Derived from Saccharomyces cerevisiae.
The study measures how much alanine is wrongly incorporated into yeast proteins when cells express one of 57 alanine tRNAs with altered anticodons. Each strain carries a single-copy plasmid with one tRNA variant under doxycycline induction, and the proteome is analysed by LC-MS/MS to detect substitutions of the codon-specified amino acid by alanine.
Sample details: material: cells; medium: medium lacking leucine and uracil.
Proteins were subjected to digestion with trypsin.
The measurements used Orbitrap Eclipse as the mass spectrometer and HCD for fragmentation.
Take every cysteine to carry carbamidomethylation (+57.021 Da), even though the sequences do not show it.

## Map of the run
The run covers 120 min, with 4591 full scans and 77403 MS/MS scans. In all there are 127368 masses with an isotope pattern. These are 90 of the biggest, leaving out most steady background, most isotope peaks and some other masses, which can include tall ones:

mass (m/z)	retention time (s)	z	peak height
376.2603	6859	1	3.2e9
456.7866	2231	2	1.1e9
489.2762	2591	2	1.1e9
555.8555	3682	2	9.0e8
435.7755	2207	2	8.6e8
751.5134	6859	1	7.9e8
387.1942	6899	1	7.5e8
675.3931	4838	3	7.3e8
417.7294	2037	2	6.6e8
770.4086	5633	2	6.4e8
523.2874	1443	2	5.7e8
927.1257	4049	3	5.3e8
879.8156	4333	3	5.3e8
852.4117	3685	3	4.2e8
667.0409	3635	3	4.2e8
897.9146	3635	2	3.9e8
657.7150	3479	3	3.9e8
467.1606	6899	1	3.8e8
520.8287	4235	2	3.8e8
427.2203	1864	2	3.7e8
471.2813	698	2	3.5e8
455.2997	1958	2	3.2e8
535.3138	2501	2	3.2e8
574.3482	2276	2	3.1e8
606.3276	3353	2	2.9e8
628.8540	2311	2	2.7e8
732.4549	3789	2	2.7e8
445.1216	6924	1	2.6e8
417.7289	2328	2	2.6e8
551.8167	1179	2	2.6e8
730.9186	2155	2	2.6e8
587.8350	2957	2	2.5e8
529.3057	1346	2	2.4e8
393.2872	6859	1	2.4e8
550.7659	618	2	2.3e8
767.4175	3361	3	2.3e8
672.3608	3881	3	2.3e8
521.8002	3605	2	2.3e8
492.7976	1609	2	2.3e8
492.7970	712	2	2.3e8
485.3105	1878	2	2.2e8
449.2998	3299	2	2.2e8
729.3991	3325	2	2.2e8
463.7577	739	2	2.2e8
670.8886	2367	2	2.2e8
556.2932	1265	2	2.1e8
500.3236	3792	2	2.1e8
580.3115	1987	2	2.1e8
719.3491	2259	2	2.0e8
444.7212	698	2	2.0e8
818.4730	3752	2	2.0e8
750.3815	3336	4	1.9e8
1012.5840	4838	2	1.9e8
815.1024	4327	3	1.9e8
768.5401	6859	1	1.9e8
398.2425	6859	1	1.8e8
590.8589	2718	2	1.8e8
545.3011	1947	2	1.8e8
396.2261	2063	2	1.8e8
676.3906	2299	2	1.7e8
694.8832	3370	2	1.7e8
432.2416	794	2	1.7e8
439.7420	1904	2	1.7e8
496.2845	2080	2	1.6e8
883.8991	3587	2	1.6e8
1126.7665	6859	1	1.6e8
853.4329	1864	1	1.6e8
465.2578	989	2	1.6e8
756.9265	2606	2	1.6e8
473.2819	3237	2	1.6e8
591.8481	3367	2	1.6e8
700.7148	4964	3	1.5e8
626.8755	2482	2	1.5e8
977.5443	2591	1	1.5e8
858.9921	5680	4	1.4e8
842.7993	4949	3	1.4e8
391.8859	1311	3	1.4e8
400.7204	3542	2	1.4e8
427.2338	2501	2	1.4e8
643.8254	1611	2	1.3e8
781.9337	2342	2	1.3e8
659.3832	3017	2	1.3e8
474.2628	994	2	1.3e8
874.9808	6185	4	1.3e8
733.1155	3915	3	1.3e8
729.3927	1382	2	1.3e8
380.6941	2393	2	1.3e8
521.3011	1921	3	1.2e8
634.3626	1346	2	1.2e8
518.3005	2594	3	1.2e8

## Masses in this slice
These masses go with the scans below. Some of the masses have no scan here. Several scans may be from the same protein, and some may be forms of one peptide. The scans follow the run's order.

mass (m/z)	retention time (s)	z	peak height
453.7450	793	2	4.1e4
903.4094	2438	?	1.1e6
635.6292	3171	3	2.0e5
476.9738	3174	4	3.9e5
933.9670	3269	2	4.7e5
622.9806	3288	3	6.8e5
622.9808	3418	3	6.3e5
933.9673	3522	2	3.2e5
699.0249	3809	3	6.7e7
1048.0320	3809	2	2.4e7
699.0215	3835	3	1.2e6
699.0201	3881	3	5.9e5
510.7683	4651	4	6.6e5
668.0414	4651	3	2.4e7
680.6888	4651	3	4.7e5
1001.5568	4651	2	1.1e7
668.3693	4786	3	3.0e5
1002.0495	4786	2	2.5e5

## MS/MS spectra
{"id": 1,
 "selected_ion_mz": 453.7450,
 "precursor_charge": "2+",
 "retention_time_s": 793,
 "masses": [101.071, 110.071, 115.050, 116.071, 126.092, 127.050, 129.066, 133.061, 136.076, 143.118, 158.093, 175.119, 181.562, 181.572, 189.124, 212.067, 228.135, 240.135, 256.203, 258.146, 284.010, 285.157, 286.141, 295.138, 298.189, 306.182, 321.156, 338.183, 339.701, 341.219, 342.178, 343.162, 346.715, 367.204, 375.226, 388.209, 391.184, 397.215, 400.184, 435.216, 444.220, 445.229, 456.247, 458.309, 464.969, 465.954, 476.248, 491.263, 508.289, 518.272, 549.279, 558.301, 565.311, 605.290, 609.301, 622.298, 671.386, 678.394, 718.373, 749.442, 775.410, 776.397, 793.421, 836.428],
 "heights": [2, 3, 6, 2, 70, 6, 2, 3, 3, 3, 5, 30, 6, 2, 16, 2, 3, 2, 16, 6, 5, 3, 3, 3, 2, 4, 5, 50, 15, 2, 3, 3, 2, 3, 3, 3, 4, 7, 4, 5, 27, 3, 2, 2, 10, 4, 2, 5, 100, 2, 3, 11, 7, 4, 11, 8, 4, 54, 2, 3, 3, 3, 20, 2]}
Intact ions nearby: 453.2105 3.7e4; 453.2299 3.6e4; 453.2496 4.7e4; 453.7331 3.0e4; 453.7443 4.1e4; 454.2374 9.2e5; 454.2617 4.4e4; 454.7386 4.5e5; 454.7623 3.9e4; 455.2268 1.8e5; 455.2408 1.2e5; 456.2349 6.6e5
Peaks accounted for: y1 +R 175.119, y2 +Y 338.183, y3 +K[+42.0106] 508.289, y4 +K[+42.0106] 678.394, y4 2+ 339.701, b2 +GG 115.050, b5 2+ +NK[+42.0106]K[+42.0106] 285.157, y1-NH3 158.093, y2-NH3 321.156, y3-NH3 491.263, y5-NH3 775.410, y5-NH3 2+ 388.209, b3-NH3 212.067, precursor-NH3 2+ 445.229, K[+42.0106]K[+42.0106] internal 341.219, GNK[+42.0106] internal 342.178, immonium K(ac)-NH3 126.092, immonium Y 136.076, immonium K(ac) 143.118
Best hit: GGNK[+42.0106]K[+42.0106]YR (90%)
From: Small ribosomal subunit protein eS8A (RPS8A, P0CX39)

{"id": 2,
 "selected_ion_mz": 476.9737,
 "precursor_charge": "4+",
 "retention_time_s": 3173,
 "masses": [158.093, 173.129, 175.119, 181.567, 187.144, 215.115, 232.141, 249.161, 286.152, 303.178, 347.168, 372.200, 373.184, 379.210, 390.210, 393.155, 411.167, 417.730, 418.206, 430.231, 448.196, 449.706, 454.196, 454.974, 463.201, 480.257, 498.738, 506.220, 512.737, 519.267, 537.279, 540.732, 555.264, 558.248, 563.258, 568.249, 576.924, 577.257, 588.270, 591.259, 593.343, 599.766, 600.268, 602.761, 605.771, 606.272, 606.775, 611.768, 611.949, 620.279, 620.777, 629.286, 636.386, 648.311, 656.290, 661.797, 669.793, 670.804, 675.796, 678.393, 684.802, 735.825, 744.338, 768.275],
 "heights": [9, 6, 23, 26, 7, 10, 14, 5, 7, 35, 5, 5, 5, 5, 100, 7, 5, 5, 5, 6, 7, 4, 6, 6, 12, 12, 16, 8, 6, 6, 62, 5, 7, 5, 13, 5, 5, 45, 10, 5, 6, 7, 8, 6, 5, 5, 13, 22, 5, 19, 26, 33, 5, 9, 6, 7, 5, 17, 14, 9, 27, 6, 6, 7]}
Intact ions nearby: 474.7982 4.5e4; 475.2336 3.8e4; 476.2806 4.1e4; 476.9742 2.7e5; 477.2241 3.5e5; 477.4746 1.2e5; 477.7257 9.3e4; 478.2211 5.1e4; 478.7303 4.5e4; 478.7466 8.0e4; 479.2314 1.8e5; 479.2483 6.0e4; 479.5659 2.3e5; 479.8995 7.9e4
Peaks accounted for: y1 +R 175.119, y2 +G 232.141, y3 +A 303.178, y4 +S 390.210, y5 +F 537.279, y16 3+ 588.270, y17 3+ +A 611.949, b9 2+ 463.201, b10 2+ +V 512.737, b11 2+ +E 577.257, b12 2+ +S 620.777, b13 2+ +Q 684.802, y1-NH3 158.093, y2-NH3 215.115, y3-NH3 286.152, y4-H2O 372.200, y4-NH3 373.184, y5-H2O 519.267, y6-NH3 648.311, b9-H2O 2+ 454.196, b11-H2O 2+ 568.249, b12-H2O 2+ 611.768, b13-H2O 2+ 675.796
Best hit: AASAKIES[+79.9663]SVESQFSAGR (35%); or AAS[+79.9663]AKIESSVESQFSAGR (25%); or AASAKIESS[+79.9663]VESQFSAGR (20%)
These differ only in where the modification sits.
From: Small ribosomal subunit protein eS8A (RPS8A, P0CX39), if the peptide is right

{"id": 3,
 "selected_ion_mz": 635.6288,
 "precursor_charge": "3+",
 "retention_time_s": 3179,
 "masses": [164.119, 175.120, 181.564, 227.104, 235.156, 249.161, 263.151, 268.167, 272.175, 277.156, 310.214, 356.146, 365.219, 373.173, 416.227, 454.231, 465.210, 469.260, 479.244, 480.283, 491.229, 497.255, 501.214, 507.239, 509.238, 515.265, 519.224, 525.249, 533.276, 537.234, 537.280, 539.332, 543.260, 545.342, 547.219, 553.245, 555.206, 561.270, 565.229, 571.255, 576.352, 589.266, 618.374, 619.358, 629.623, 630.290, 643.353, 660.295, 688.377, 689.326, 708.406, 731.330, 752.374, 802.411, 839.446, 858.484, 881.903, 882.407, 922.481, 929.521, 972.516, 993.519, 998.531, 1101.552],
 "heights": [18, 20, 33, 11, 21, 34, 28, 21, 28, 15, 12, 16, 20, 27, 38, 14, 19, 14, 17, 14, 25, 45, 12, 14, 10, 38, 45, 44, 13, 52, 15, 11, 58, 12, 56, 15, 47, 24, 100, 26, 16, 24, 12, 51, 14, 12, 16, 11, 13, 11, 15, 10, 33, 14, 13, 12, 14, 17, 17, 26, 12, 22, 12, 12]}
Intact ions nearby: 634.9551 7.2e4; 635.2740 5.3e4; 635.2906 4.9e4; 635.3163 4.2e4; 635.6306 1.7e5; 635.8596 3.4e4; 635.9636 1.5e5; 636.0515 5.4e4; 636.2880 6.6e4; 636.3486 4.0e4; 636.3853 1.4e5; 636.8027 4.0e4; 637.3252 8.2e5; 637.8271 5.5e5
Peaks accounted for: none
Best hit: no reliable match

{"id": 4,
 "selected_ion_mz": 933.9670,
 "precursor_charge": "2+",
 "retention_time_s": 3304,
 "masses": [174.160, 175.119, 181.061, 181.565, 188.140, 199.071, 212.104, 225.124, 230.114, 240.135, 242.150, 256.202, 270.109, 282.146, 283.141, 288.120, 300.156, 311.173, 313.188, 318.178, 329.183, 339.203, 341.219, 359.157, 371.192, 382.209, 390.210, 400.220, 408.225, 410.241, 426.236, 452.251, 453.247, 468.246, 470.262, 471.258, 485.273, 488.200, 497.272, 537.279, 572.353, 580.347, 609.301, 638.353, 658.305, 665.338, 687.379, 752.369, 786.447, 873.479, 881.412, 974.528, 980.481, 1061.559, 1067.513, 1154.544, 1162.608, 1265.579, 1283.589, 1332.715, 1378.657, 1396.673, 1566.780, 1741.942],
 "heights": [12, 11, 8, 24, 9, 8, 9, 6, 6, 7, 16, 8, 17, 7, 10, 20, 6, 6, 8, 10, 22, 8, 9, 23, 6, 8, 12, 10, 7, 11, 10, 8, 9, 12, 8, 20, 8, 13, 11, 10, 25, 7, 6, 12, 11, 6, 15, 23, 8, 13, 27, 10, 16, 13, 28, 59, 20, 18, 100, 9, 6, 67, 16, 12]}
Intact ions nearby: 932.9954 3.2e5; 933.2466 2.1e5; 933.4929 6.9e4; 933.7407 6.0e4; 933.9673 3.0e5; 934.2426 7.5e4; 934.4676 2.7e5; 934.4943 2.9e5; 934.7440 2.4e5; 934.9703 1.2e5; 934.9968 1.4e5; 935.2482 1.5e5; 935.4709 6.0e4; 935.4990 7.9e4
Peaks accounted for: y1 +R 175.119, y4 +SAG 390.210, y5 +F 537.279, y6 +Q 665.338, y7 +S 752.369, y8 +E 881.412, y9 +V 980.481, y10 +S 1067.513, y11 +S 1154.544, y12 +E 1283.589, y13 +I 1396.673, y14 +K[+42.0106] 1566.780, b3 +AAS 230.114, b5 +AK[+42.0106] 471.258, y12-H2O 1265.579, y13-H2O 1378.657, b3-H2O 212.104, b4-H2O 283.141, b5-H2O 453.247, AK[+42.0106] internal 242.150, SAK[+42.0106]-H2O internal 311.173, SAK[+42.0106] internal 329.183, ASAK[+42.0106] internal 400.220
Best hit: AASAK[+42.0106]IESSVESQFSAGR (99%)
From: Small ribosomal subunit protein eS8A (RPS8A, P0CX39)

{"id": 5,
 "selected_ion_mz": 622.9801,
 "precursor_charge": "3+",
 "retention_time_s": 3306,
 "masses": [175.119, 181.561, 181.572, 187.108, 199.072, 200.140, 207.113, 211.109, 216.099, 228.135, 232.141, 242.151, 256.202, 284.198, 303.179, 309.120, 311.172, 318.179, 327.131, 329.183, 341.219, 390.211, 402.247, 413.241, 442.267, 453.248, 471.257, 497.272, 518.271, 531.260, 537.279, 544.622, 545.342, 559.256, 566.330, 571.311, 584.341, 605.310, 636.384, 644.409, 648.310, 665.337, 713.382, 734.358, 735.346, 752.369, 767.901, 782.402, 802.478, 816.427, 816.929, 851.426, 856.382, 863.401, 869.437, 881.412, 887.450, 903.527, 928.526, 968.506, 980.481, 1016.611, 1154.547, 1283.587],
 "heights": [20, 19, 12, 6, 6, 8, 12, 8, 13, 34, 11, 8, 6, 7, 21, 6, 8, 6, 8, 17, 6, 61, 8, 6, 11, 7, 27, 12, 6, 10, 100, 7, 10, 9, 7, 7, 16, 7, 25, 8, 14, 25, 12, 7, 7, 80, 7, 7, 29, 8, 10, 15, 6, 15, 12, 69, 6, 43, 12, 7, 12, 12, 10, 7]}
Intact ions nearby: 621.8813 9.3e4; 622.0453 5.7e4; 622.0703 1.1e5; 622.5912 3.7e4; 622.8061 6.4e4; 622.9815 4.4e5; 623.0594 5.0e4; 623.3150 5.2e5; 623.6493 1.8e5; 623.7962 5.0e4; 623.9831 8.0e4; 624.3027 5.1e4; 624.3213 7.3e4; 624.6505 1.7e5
The same neutral mass as scan 4, at another charge and at about the same time. Recurring here: that scan's y4, y5, y6, y7, y8, y9, y11 and y12.
Peaks accounted for: y1 +R 175.119, y2 +G 232.141, y3 +A 303.179, y4 +S 390.211, y5 +F 537.279, y6 +Q 665.337, y7 +S 752.369, y8 +E 881.412, y9 +V 980.481, y11 +SS 1154.547, y12 +E 1283.587, b5 471.257, b6 +I 584.341, b7 +E 713.382, b9 +SS 887.450, y6-NH3 648.310, y7-H2O 734.358, y7-NH3 735.346, y8-H2O 863.401, b5-H2O 453.248, b6-H2O 566.330, b8-H2O 782.402, b9-H2O 869.437, b10-H2O 968.506, SV internal 187.108, SQ internal 216.099, AK[+42.0106] internal 242.151, K[+42.0106]I-CO internal 256.202, K[+42.0106]I internal 284.198, SAK[+42.0106]-H2O internal 311.172, SAK[+42.0106] internal 329.183, K[+42.0106]IE internal 413.241, SAK[+42.0106]I internal 442.267
Best hit: AASAK[+42.0106]IESSVESQFSAGR (95%)
From: Small ribosomal subunit protein eS8A (RPS8A, P0CX39)

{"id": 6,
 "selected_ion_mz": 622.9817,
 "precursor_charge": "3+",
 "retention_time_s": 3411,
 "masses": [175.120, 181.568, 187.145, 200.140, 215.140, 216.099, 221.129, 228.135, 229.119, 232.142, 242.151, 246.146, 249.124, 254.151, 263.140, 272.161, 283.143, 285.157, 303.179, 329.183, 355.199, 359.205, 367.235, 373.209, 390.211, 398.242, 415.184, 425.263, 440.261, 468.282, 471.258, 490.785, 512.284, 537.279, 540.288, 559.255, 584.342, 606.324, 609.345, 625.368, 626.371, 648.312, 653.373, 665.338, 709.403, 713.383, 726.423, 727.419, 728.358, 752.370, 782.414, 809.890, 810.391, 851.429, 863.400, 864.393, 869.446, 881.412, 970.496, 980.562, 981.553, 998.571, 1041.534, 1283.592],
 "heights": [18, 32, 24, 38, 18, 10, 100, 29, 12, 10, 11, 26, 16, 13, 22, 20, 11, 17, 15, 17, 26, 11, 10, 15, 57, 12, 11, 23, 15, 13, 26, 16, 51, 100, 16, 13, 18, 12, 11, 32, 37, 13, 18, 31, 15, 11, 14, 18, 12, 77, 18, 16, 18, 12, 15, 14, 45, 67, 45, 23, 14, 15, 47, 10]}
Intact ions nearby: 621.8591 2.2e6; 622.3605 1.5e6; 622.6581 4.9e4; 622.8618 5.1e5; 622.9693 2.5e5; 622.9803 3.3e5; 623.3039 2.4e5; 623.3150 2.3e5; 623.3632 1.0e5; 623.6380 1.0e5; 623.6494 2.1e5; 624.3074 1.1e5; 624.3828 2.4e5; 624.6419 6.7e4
The same neutral mass as scan 4, in a different charge state, but 2 min later. The peaks in common include that scan's b5, y1, y4, y5, y6, y7, y8 and y12.
Peaks accounted for: y1 +R 175.120, y2 +G 232.142, y3 +A 303.179, y4 +S 390.211, y5 +F 537.279, y6 +Q 665.338, y7 +S 752.370, y8 +E 881.412, y12 1283.592, b5 471.258, b6 +I 584.342, b7 +E 713.383, y6-NH3 648.312, y8-H2O 863.400, y8-NH3 864.393, b4-H2O 283.143, b9-H2O 869.446, b16-NH3 2+ 809.890, SAG internal 216.099, SAK[+42.0106] internal 329.183, b16-NH3 2+ iso1 810.391
Best hit: AASAK[+42.0106]IESSVESQFSAGR (98%)
From: Small ribosomal subunit protein eS8A (RPS8A, P0CX39)

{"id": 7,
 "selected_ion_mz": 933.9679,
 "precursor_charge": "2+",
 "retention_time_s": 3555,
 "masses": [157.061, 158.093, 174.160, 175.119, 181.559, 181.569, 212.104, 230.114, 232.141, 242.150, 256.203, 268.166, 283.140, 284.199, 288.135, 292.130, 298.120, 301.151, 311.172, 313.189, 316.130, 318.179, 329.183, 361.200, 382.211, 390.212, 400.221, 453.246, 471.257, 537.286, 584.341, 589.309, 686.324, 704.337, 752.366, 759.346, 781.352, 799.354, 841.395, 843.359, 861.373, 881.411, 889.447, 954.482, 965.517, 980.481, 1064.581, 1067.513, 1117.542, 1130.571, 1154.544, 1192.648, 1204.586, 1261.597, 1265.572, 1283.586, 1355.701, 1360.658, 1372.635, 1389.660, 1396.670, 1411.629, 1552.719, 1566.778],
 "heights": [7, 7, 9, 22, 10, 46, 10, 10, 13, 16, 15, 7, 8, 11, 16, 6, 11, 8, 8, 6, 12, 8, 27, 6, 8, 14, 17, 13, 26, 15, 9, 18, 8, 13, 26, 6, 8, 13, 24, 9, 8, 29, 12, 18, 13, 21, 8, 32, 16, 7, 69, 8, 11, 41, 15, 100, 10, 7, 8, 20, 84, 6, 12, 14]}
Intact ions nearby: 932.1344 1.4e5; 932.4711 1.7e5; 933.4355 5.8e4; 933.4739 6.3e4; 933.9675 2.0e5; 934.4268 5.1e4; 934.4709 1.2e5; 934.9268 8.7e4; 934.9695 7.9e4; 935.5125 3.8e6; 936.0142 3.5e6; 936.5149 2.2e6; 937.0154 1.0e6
The same precursor as scan 4, but 4 min later. Shared peaks include scan 4's y7, y8, y9, y10, y11, y12, y13 and y14.
Peaks accounted for: y1 +R 175.119, y2 +G 232.141, y4 +SA 390.212, y7 +SQF 752.366, y8 +E 881.411, y9 +V 980.481, y10 +S 1067.513, y11 +S 1154.544, y12 +E 1283.586, y13 +I 1396.670, y14 +K[+42.0106] 1566.778, b3 +AAS 230.114, b4 +A 301.151, b5 +K[+42.0106] 471.257, b6 +I 584.341, y1-NH3 158.093, y12-H2O 1265.572, y17-H2O 2+ 889.447, b3-H2O 212.104, b4-H2O 283.140, b5-H2O 453.246, AK[+42.0106] internal 242.150, K[+42.0106]I-CO internal 256.203, K[+42.0106]I internal 284.199, SAK[+42.0106]-H2O internal 311.172, SAK[+42.0106] internal 329.183, ASAK[+42.0106] internal 400.221
Best hit: AASAK[+42.0106]IESSVESQFSAGR (99%)
From: Small ribosomal subunit protein eS8A (RPS8A, P0CX39)

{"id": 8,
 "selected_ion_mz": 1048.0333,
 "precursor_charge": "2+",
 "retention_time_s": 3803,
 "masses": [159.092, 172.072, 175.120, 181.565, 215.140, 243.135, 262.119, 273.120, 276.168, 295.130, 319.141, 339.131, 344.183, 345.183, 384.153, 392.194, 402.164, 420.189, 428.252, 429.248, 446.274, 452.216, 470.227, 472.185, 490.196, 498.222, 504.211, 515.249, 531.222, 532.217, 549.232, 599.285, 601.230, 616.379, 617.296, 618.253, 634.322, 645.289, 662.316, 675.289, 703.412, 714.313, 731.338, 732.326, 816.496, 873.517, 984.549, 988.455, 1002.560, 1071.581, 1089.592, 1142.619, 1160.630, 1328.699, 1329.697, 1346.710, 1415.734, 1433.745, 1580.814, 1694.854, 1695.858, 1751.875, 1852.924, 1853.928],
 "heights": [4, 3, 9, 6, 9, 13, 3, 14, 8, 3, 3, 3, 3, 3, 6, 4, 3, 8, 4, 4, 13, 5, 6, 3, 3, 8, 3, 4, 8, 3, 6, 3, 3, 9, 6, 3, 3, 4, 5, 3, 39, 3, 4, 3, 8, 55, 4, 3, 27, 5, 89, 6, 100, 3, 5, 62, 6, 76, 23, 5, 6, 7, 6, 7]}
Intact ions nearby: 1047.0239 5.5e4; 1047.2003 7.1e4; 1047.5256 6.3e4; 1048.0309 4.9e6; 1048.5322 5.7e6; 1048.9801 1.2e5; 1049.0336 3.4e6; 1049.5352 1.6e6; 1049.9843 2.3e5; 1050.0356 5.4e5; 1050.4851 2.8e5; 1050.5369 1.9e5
Peaks accounted for: y1 +R 175.120, y2 +T 276.168, y3 +K[+42.0106] 446.274, y4 +K[+42.0106] 616.379, y5 +S 703.412, y6 +I 816.496, y7 +G 873.517, y8 +E 1002.560, y9 +S 1089.592, y10 +A 1160.630, y11 +W 1346.710, y12 +S 1433.745, y13 +F 1580.814, y14 +N 1694.854, y15 +G 1751.875, y16 +T 1852.924, b2 +IE 243.135, b3 +T 344.183, b5 +GN 515.249, b6 +F 662.316, y3-NH3 429.248, y8-H2O 984.549, y9-H2O 1071.581, y10-H2O 1142.619, y11-H2O 1328.699, y12-H2O 1415.734, b5-NH3 498.222, b6-NH3 645.289, b7-H2O 731.338, b7-NH3 732.326, b9-H2O 988.455, a2 215.140, a6 634.322, GN internal 172.072, NF internal 262.119, TGN internal 273.120, GNF internal 319.141, ETGN internal 402.164, TGNF internal 420.189, SK[+42.0106]K[+42.0106] internal 428.252, immonium W 159.092, y11-H2O iso1 1329.697, y14 iso1 1695.858, y16 iso1 1853.928
Best hit: IETGNFSWASEGISK[+42.0106]K[+42.0106]TR (90%)
From: Small ribosomal subunit protein eS8A (RPS8A, P0CX39)

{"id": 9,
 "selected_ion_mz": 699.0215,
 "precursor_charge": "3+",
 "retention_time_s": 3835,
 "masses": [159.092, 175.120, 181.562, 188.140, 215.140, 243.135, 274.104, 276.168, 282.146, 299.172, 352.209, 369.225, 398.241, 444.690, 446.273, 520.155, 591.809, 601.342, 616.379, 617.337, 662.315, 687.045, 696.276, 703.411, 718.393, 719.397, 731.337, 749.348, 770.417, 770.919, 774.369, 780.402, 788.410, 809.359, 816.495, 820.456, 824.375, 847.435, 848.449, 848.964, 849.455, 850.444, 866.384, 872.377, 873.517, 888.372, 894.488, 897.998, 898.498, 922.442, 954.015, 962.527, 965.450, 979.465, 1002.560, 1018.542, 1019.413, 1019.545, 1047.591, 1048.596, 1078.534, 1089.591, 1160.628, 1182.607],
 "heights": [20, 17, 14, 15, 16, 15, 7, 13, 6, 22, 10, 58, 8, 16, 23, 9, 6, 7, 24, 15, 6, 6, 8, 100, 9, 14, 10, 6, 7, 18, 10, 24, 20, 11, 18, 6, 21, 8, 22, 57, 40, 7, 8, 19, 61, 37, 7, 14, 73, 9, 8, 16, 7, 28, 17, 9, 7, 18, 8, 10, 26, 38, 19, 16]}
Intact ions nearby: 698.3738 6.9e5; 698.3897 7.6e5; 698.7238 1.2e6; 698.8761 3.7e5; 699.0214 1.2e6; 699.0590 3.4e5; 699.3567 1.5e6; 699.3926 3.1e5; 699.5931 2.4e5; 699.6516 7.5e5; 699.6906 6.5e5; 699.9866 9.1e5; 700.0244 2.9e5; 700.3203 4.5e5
The same neutral mass as scan 8, at another charge. Shared peaks include that scan's y3, y4, y5, y6, y7, y8, y9 and y10.
Peaks accounted for: y1 +R 175.120, y2 +T 276.168, y3 +K[+42.0106] 446.273, y4 +K[+42.0106] 616.379, y5 +S 703.411, y5 2+ 352.209, y6 +I 816.495, y7 +G 873.517, y8 +E 1002.560, y9 +S 1089.591, y10 +A 1160.628, b2 +IE 243.135, b6 662.315, b7 +S 749.348, b7-H2O 731.337, a2 215.140, SEG internal 274.104, immonium W 159.092
Best hit: IETGNFSWASEGISK[+42.0106]K[+42.0106]TR (90%)
From: Small ribosomal subunit protein eS8A (RPS8A, P0CX39)

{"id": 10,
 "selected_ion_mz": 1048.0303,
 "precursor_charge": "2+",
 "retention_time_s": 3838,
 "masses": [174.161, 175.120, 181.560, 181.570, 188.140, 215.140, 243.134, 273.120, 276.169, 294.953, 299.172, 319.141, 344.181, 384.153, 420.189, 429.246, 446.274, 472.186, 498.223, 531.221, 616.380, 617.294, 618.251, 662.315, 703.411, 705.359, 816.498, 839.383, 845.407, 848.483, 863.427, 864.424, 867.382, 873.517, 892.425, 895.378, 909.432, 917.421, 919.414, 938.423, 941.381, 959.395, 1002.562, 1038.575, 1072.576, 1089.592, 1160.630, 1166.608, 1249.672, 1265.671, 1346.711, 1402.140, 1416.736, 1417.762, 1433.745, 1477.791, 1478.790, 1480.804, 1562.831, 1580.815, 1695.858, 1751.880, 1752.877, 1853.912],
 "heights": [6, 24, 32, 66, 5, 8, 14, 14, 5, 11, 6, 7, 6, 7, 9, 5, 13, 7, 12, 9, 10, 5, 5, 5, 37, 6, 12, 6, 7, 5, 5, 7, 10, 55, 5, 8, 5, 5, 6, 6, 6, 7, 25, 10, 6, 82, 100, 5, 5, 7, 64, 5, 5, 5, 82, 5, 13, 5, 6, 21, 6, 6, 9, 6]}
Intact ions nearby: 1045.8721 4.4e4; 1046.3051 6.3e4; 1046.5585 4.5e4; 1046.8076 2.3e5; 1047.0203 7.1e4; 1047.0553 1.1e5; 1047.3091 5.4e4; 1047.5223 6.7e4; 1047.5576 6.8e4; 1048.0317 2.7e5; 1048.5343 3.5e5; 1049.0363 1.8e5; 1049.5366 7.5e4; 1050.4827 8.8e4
The same neutral mass as scan 9, in a different charge state and at about the same time. Recurring here: scan 9's y3, y4, y5, y6, y7, y8, y9 and y10.
Peaks accounted for: y1 +R 175.120, y2 +T 276.169, y3 +K[+42.0106] 446.274, y4 +K[+42.0106] 616.380, y5 +S 703.411, y6 +I 816.498, y7 +G 873.517, y8 +E 1002.562, y9 +S 1089.592, y10 +A 1160.630, y11 +W 1346.711, y12 +S 1433.745, y13 +F 1580.815, y15 +GN 1751.880, b2 +IE 243.134, b3 +T 344.181, b6 +GNF 662.315, y3-NH3 429.246, y9-NH3 1072.576, b5-NH3 498.223, b8-H2O 917.421, a2 215.140, TGN internal 273.120, GNF internal 319.141, TGNF internal 420.189, y15 iso1 1752.877
Best hit: IETGNFSWASEGISK[+42.0106]K[+42.0106]TR (90%)
From: Small ribosomal subunit protein eS8A (RPS8A, P0CX39)

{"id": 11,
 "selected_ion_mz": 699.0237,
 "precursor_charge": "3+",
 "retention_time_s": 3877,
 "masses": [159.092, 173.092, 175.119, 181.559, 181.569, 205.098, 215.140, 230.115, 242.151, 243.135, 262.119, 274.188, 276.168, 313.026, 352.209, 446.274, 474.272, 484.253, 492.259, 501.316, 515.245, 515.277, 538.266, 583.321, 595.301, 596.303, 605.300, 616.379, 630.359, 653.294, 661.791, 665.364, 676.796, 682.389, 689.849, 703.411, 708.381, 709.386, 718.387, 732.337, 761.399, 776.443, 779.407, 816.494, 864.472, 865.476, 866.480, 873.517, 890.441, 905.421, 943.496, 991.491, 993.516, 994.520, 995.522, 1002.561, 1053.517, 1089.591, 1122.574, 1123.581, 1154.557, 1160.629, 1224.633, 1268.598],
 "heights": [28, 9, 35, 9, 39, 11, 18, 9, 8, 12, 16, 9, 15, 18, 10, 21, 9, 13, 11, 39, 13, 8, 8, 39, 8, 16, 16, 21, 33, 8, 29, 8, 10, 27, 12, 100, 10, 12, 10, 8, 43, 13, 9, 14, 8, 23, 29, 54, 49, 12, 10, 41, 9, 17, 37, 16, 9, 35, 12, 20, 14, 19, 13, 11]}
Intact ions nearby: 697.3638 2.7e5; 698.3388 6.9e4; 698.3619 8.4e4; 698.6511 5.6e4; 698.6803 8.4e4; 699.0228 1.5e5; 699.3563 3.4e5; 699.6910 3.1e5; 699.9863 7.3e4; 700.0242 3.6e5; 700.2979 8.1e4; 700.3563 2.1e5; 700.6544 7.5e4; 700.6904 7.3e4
Same neutral mass as scan 8, in a different charge state. Shared peaks include scan 8's y3, y4, y5, y6, y7, y8, y9 and y10.
Peaks accounted for: y1 +R 175.119, y2 +T 276.168, y3 +K[+42.0106] 446.274, y4 +K[+42.0106] 616.379, y5 +S 703.411, y5 2+ 352.209, y6 +I 816.494, y7 +G 873.517, y8 +E 1002.561, y9 +S 1089.591, y10 +A 1160.629, y17 2+ 991.491, b2 +IE 243.135, b5 +TGN 515.245, a2 215.140, immonium W 159.092
Best hit: IETGNFSWASEGISK[+42.0106]K[+42.0106]TR (90%)
From: Small ribosomal subunit protein eS8A (RPS8A, P0CX39)

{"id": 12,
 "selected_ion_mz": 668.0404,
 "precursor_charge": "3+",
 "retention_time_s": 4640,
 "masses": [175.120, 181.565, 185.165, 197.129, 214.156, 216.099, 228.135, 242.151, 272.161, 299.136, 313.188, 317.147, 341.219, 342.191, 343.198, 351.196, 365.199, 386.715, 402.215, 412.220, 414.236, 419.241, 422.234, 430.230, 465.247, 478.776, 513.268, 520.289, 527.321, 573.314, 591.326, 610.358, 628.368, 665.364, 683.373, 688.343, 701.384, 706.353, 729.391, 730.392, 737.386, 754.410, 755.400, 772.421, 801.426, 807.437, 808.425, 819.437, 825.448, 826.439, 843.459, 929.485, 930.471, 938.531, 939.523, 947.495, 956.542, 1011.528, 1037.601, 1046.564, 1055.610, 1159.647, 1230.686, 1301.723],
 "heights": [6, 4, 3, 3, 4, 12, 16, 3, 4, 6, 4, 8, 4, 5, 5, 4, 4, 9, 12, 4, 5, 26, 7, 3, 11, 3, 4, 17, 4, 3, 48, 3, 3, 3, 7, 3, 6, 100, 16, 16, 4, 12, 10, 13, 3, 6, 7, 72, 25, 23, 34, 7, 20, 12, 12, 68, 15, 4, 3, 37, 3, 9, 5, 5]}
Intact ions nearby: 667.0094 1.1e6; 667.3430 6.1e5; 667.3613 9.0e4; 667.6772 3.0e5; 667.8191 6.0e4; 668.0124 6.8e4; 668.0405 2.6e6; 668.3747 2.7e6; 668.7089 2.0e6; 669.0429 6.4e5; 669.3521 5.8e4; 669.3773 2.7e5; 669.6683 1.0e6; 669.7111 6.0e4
Peaks accounted for: y1 +R 175.120, y3 +PF 419.241, y4 +T 520.289, y5 +A 591.326, y6 +D 706.353, y7 +I 819.437, y8 +Q 947.495, y9 +V 1046.564, y10 +I 1159.647, y11 +A 1230.686, y12 +A 1301.723, b2 +TN 216.099, b3 +T 317.147, b4 +L 430.230, b6 +TK[+42.0106] 701.384, b6 2+ 351.196, b7 +A 772.421, b7 2+ 386.715, b8 +A 843.459, b8 2+ 422.234, b9 +I 956.542, b9 2+ 478.776, b10 +V 1055.610, y3-NH3 402.215, y5-H2O 573.314, y6-H2O 688.343, y7-H2O 801.426, y8-H2O 929.485, y8-NH3 930.471, y8-H2O 2+ 465.247, b3-H2O 299.136, b4-H2O 412.220, b5-H2O 513.268, b6-H2O 683.373, b6-H2O 2+ 342.191, b7-H2O 754.410, b7-NH3 755.400, b8-H2O 825.448, b8-NH3 826.439, b9-H2O 938.531, b9-NH3 939.523, b10-H2O 1037.601, K[+42.0106]A-CO internal 214.156, VQ internal 228.135, K[+42.0106]A internal 242.151, TK[+42.0106] internal 272.161, K[+42.0106]AA internal 313.188, IVQ internal 341.219, TK[+42.0106]A internal 343.198, TK[+42.0106]AA internal 414.236
Best hit: TNTLTK[+42.0106]AAIVQIDATPFR (99%)
From: Small ribosomal subunit protein eS8A (RPS8A, P0CX39)

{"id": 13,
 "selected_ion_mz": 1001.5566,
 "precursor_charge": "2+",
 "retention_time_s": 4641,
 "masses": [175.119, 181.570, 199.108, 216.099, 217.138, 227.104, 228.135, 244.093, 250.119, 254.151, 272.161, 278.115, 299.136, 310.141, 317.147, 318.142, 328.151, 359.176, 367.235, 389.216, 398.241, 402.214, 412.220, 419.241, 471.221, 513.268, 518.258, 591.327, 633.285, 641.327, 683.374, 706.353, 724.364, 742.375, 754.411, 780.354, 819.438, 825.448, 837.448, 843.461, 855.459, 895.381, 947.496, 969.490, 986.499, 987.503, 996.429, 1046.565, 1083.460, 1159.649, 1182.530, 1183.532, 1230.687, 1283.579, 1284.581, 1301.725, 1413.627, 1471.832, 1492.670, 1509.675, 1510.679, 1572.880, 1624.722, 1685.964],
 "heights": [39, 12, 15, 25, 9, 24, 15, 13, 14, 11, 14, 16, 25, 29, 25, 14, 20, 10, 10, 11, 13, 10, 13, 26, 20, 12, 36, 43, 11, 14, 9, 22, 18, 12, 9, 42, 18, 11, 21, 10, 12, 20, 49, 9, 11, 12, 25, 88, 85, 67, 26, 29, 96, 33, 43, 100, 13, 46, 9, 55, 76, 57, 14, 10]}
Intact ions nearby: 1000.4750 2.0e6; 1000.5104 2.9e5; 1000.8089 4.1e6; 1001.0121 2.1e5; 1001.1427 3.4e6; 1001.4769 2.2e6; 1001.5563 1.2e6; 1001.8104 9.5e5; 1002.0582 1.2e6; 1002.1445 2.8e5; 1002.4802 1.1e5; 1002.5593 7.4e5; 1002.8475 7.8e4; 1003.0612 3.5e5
The same neutral mass as scan 12, at another charge and at about the same time. Recurring here: scan 12's y5, y6, y7, y8, y9, y10, y11 and y12.
Peaks accounted for: y1 +R 175.119, y3 +PF 419.241, y5 +AT 591.327, y6 +D 706.353, y7 +I 819.438, y8 +Q 947.496, y9 +V 1046.565, y10 +I 1159.649, y11 +A 1230.687, y12 +A 1301.725, y13 +K[+42.0106] 1471.832, y14 +T 1572.880, y15 +L 1685.964, b2 +TN 216.099, b3 +T 317.147, b8 843.461, y3-NH3 402.214, b3-H2O 299.136, b4-H2O 412.220, b5-H2O 513.268, b6-H2O 683.374, b7-H2O 754.411, b8-H2O 825.448, TP internal 199.108, VQ internal 228.135, TK[+42.0106]-H2O internal 254.151, TK[+42.0106] internal 272.161
Best hit: TNTLTK[+42.0106]AAIVQIDATPFR (99%)
From: Small ribosomal subunit protein eS8A (RPS8A, P0CX39)

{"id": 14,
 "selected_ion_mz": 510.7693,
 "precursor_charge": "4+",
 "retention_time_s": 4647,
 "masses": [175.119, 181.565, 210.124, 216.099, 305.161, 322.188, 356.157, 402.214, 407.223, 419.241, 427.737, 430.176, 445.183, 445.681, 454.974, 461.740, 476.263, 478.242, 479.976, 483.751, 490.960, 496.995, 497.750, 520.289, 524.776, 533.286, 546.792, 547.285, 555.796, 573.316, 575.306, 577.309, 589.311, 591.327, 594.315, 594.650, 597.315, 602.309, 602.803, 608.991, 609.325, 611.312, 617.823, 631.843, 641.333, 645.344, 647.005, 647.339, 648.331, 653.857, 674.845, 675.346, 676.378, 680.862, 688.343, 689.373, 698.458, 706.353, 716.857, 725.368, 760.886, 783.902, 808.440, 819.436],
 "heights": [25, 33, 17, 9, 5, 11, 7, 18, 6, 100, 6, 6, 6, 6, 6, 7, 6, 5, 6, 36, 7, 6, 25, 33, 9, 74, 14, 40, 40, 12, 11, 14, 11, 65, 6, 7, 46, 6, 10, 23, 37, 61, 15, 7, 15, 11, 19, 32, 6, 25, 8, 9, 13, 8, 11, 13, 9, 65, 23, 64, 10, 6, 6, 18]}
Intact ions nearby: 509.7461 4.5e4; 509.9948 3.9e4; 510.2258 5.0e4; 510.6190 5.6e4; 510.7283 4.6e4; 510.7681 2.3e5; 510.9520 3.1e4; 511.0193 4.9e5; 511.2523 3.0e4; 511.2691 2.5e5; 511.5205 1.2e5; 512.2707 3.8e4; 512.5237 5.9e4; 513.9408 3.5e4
Relative to scan 12, this peptide measures about 37.95 Da heavier. The peaks in common include scan 12's y1, y3, y4, y5, y6 and y7. Shifted by that mass, divided by the ion's charge: that scan's b9 2+ to 497.750.
Peaks accounted for: y1 +R 175.119, y2 +F 322.188, y3 +P 419.241, y3 2+ 210.124, y4 +T 520.289, y5 +A 591.327, y6 +D 706.353, y7 +I 819.436, b9 2+ 497.750, b10 2+ +V 547.285, b11 2+ +Q 611.312, b13 2+ +ID 725.368, b14 2+ +A 760.886, y2-NH3 305.161, y3-NH3 402.214, y5-H2O 573.316, y6-H2O 688.343, b11-H2O 2+ 602.309, b11-NH3 2+ 602.803, b13-H3PO4 2+ 676.378, b13-NH3 2+ 716.857, NT internal 216.099
Best hit: T[+79.9663]NTLTKAAIVQIDATPFR (55%); or TNT[+79.9663]LTKAAIVQIDATPFR (30%); or TNTLT[+79.9663]KAAIVQIDATPFR (15%)
These differ only in where the modification sits.
From: Small ribosomal subunit protein eS8A (RPS8A, P0CX39)

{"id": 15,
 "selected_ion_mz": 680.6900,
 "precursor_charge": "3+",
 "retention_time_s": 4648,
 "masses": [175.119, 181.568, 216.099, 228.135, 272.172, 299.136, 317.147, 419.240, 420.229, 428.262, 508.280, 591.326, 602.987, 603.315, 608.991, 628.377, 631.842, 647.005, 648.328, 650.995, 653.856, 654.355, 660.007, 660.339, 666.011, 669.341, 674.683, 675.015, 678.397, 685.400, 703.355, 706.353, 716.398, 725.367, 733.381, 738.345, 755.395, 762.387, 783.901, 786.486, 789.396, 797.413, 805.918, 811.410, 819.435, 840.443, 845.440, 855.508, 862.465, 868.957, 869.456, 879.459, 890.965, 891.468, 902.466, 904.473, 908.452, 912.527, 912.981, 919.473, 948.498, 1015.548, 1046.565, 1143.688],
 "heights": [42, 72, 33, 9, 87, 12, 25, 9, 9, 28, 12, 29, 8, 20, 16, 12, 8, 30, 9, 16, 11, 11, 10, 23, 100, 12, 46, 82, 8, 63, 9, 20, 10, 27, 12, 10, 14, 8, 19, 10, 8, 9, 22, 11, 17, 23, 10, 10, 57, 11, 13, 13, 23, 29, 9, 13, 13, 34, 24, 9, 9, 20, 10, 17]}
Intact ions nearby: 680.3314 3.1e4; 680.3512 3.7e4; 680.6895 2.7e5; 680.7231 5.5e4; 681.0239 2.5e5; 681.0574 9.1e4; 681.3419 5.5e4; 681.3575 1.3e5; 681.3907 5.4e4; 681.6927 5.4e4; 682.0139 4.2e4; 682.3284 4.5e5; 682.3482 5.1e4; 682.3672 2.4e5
Peaks accounted for: none
Best hit: no reliable match

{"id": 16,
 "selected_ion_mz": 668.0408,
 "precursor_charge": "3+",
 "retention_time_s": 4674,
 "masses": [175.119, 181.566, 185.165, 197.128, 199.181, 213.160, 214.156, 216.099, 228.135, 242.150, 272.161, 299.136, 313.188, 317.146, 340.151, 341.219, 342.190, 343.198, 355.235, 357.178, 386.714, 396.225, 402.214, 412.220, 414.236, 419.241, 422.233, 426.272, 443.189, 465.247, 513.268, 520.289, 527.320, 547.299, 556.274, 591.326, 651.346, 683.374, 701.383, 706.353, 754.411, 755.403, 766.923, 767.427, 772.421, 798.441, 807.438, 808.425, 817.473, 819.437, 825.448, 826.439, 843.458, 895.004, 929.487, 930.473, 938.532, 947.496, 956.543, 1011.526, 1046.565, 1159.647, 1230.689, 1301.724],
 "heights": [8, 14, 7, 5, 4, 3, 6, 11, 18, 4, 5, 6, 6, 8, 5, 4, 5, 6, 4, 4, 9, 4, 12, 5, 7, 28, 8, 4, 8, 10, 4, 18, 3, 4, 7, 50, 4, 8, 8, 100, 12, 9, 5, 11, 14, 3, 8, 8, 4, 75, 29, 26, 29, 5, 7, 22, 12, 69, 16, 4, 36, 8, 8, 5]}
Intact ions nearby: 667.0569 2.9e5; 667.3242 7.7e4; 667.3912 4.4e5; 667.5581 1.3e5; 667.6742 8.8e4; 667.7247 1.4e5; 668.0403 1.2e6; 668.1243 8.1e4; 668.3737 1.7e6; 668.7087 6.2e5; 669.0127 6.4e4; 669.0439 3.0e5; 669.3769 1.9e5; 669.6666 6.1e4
Same precursor as scan 12. Recurring here: that scan's y5, y6, y7, y8, y9, y10, y11 and y12.
Peaks accounted for: y1 +R 175.119, y3 +PF 419.241, y4 +T 520.289, y5 +A 591.326, y6 +D 706.353, y7 +I 819.437, y8 +Q 947.496, y9 +V 1046.565, y10 +I 1159.647, y11 +A 1230.689, y12 +A 1301.724, b2 +TN 216.099, b3 +T 317.146, b6 +LTK[+42.0106] 701.383, b7 +A 772.421, b7 2+ 386.714, b8 +A 843.458, b8 2+ 422.233, b9 +I 956.543, y3-NH3 402.214, y8-H2O 929.487, y8-NH3 930.473, y8-H2O 2+ 465.247, b3-H2O 299.136, b4-H2O 412.220, b5-H2O 513.268, b6-H2O 683.374, b6-H2O 2+ 342.190, b7-H2O 754.411, b8-H2O 825.448, b8-NH3 826.439, b9-H2O 938.532, IV-CO internal 185.165, IV internal 213.160, K[+42.0106]A-CO internal 214.156, VQ internal 228.135, K[+42.0106]A internal 242.150, TK[+42.0106] internal 272.161, K[+42.0106]AA internal 313.188, IVQ internal 341.219, TK[+42.0106]A internal 343.198, AAIV internal 355.235, QID internal 357.178, TK[+42.0106]AA internal 414.236, K[+42.0106]AAI internal 426.272
Best hit: TNTLTK[+42.0106]AAIVQIDATPFR (99%)
From: Small ribosomal subunit protein eS8A (RPS8A, P0CX39)

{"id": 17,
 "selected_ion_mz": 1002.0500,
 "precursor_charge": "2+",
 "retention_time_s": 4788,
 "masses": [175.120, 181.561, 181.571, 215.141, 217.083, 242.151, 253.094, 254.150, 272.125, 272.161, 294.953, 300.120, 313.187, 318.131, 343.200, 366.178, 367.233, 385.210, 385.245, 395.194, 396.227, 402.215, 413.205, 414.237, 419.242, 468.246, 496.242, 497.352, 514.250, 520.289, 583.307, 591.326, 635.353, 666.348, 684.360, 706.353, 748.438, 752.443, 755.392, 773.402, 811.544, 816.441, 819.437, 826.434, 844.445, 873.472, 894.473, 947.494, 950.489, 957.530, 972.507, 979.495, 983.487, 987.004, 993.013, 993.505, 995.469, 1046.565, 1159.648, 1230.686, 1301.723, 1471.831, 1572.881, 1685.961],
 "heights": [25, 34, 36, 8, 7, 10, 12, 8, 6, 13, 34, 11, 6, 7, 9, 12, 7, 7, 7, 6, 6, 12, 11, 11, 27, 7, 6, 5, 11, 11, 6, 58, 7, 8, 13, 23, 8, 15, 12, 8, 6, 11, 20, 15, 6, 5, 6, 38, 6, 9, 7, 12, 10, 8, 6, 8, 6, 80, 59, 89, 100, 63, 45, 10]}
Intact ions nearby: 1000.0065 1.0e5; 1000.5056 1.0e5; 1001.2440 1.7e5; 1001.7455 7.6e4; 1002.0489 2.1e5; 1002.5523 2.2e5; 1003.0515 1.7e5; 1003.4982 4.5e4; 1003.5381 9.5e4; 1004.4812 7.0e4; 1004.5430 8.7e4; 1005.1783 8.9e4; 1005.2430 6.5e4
Against scan 16, the neutral mass is about 0.98 Da heavier. Recurring here: scan 16's y5, y6, y7, y8, y9, y10, y11 and y12. Moved by the same mass: that scan's b8 to 844.445, b9 to 957.530.
Peaks accounted for: y1 +R 175.120, y3 +PF 419.242, y4 +T 520.289, y5 +A 591.326, y6 +D 706.353, y7 +I 819.437, y8 +Q 947.494, y9 +V 1046.565, y10 +I 1159.648, y11 +A 1230.686, y12 +A 1301.723, b8 844.445, b9 +I 957.530, y3-NH3 402.215, b3-NH3 300.120, b4-NH3 413.205, b5-NH3 514.250, TL internal 215.141, QI internal 242.151
Best hit: TNTLTK[+43.0058]AAIVQIDATPFR (90%)
From: Small ribosomal subunit protein eS8A (RPS8A, P0CX39)

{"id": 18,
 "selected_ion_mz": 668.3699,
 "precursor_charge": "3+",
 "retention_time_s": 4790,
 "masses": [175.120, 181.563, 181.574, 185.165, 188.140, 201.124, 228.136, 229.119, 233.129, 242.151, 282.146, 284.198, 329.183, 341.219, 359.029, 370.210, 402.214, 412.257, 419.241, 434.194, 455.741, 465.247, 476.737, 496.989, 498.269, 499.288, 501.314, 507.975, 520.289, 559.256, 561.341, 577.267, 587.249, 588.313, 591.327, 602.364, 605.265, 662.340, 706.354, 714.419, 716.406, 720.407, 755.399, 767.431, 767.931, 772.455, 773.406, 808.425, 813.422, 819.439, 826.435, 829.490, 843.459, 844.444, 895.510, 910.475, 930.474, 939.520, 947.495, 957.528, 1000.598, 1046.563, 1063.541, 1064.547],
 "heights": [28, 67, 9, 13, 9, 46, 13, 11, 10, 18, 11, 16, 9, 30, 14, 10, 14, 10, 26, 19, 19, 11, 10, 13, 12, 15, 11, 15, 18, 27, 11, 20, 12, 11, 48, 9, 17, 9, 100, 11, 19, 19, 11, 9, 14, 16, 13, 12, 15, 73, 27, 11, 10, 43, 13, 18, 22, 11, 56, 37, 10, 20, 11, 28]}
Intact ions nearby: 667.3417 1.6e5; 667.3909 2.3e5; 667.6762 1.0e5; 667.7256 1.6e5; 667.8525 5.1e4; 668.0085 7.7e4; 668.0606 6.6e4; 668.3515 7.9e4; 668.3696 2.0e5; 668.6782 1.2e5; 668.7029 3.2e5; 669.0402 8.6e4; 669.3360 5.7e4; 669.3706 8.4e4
The same neutral mass as scan 17, at another charge and at about the same time. Recurring here: that scan's y1, y3, y4, y5, y6, y7, y8 and y9.
Peaks accounted for: y1 +R 175.120, y3 +PF 419.241, y4 +T 520.289, y5 +A 591.327, y6 +D 706.354, y7 +I 819.439, y8 +Q 947.495, y9 +V 1046.563, b8 844.444, b9 +I 957.528, y3-NH3 402.214, y8-NH3 930.474, y8-H2O 2+ 465.247, b7-H2O 755.399, b8-H2O 826.435, b9-H2O 939.520, ID-CO internal 201.124, VQ internal 228.136, ID internal 229.119, QI internal 242.151, AIV internal 284.198, NTL internal 329.183, IVQ internal 341.219, AIVQ internal 412.257
Best hit: TNTLTK[+43.0058]AAIVQIDATPFR (80%)
From: Small ribosomal subunit protein eS8A (RPS8A, P0CX39), if the peptide is right

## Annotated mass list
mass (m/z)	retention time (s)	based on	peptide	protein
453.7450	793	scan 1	GGNK[+42.0106]K[+42.0106]YR	RPS8A
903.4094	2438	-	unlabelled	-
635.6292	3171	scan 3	unlabelled	-
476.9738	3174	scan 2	AASAKIES[+79.9663]SVESQFSAGR (only a guess)	RPS8A, if the peptide is right
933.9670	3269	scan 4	AASAK[+42.0106]IESSVESQFSAGR	RPS8A
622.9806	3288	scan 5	AASAK[+42.0106]IESSVESQFSAGR	RPS8A
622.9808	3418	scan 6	AASAK[+42.0106]IESSVESQFSAGR	RPS8A
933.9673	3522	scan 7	AASAK[+42.0106]IESSVESQFSAGR	RPS8A
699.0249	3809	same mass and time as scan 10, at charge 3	IETGNFSWASEGISK[+42.0106]K[+42.0106]TR	RPS8A
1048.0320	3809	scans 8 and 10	IETGNFSWASEGISK[+42.0106]K[+42.0106]TR	RPS8A
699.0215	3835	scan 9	IETGNFSWASEGISK[+42.0106]K[+42.0106]TR	RPS8A
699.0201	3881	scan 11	IETGNFSWASEGISK[+42.0106]K[+42.0106]TR	RPS8A
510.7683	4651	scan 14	T[+79.9663]NTLTKAAIVQIDATPFR (site uncertain)	RPS8A
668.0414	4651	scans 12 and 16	TNTLTK[+42.0106]AAIVQIDATPFR	RPS8A
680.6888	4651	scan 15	unlabelled	-
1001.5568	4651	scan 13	TNTLTK[+42.0106]AAIVQIDATPFR	RPS8A
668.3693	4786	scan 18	TNTLTK[+43.0058]AAIVQIDATPFR (uncertain)	RPS8A, if the peptide is right
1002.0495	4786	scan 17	TNTLTK[+43.0058]AAIVQIDATPFR	RPS8A

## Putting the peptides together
- Scans 1, 4, 5, 6, 7, 8, 9, 10, 11, 12, 13, 14, 16 and 17: 4 peptides of Small ribosomal subunit protein eS8A (RPS8A, P0CX39). These scans cover residues 50-56, 60-77, 93-110 and 147-164 of its 200 residues. Scans 2 and 18 may belong here too.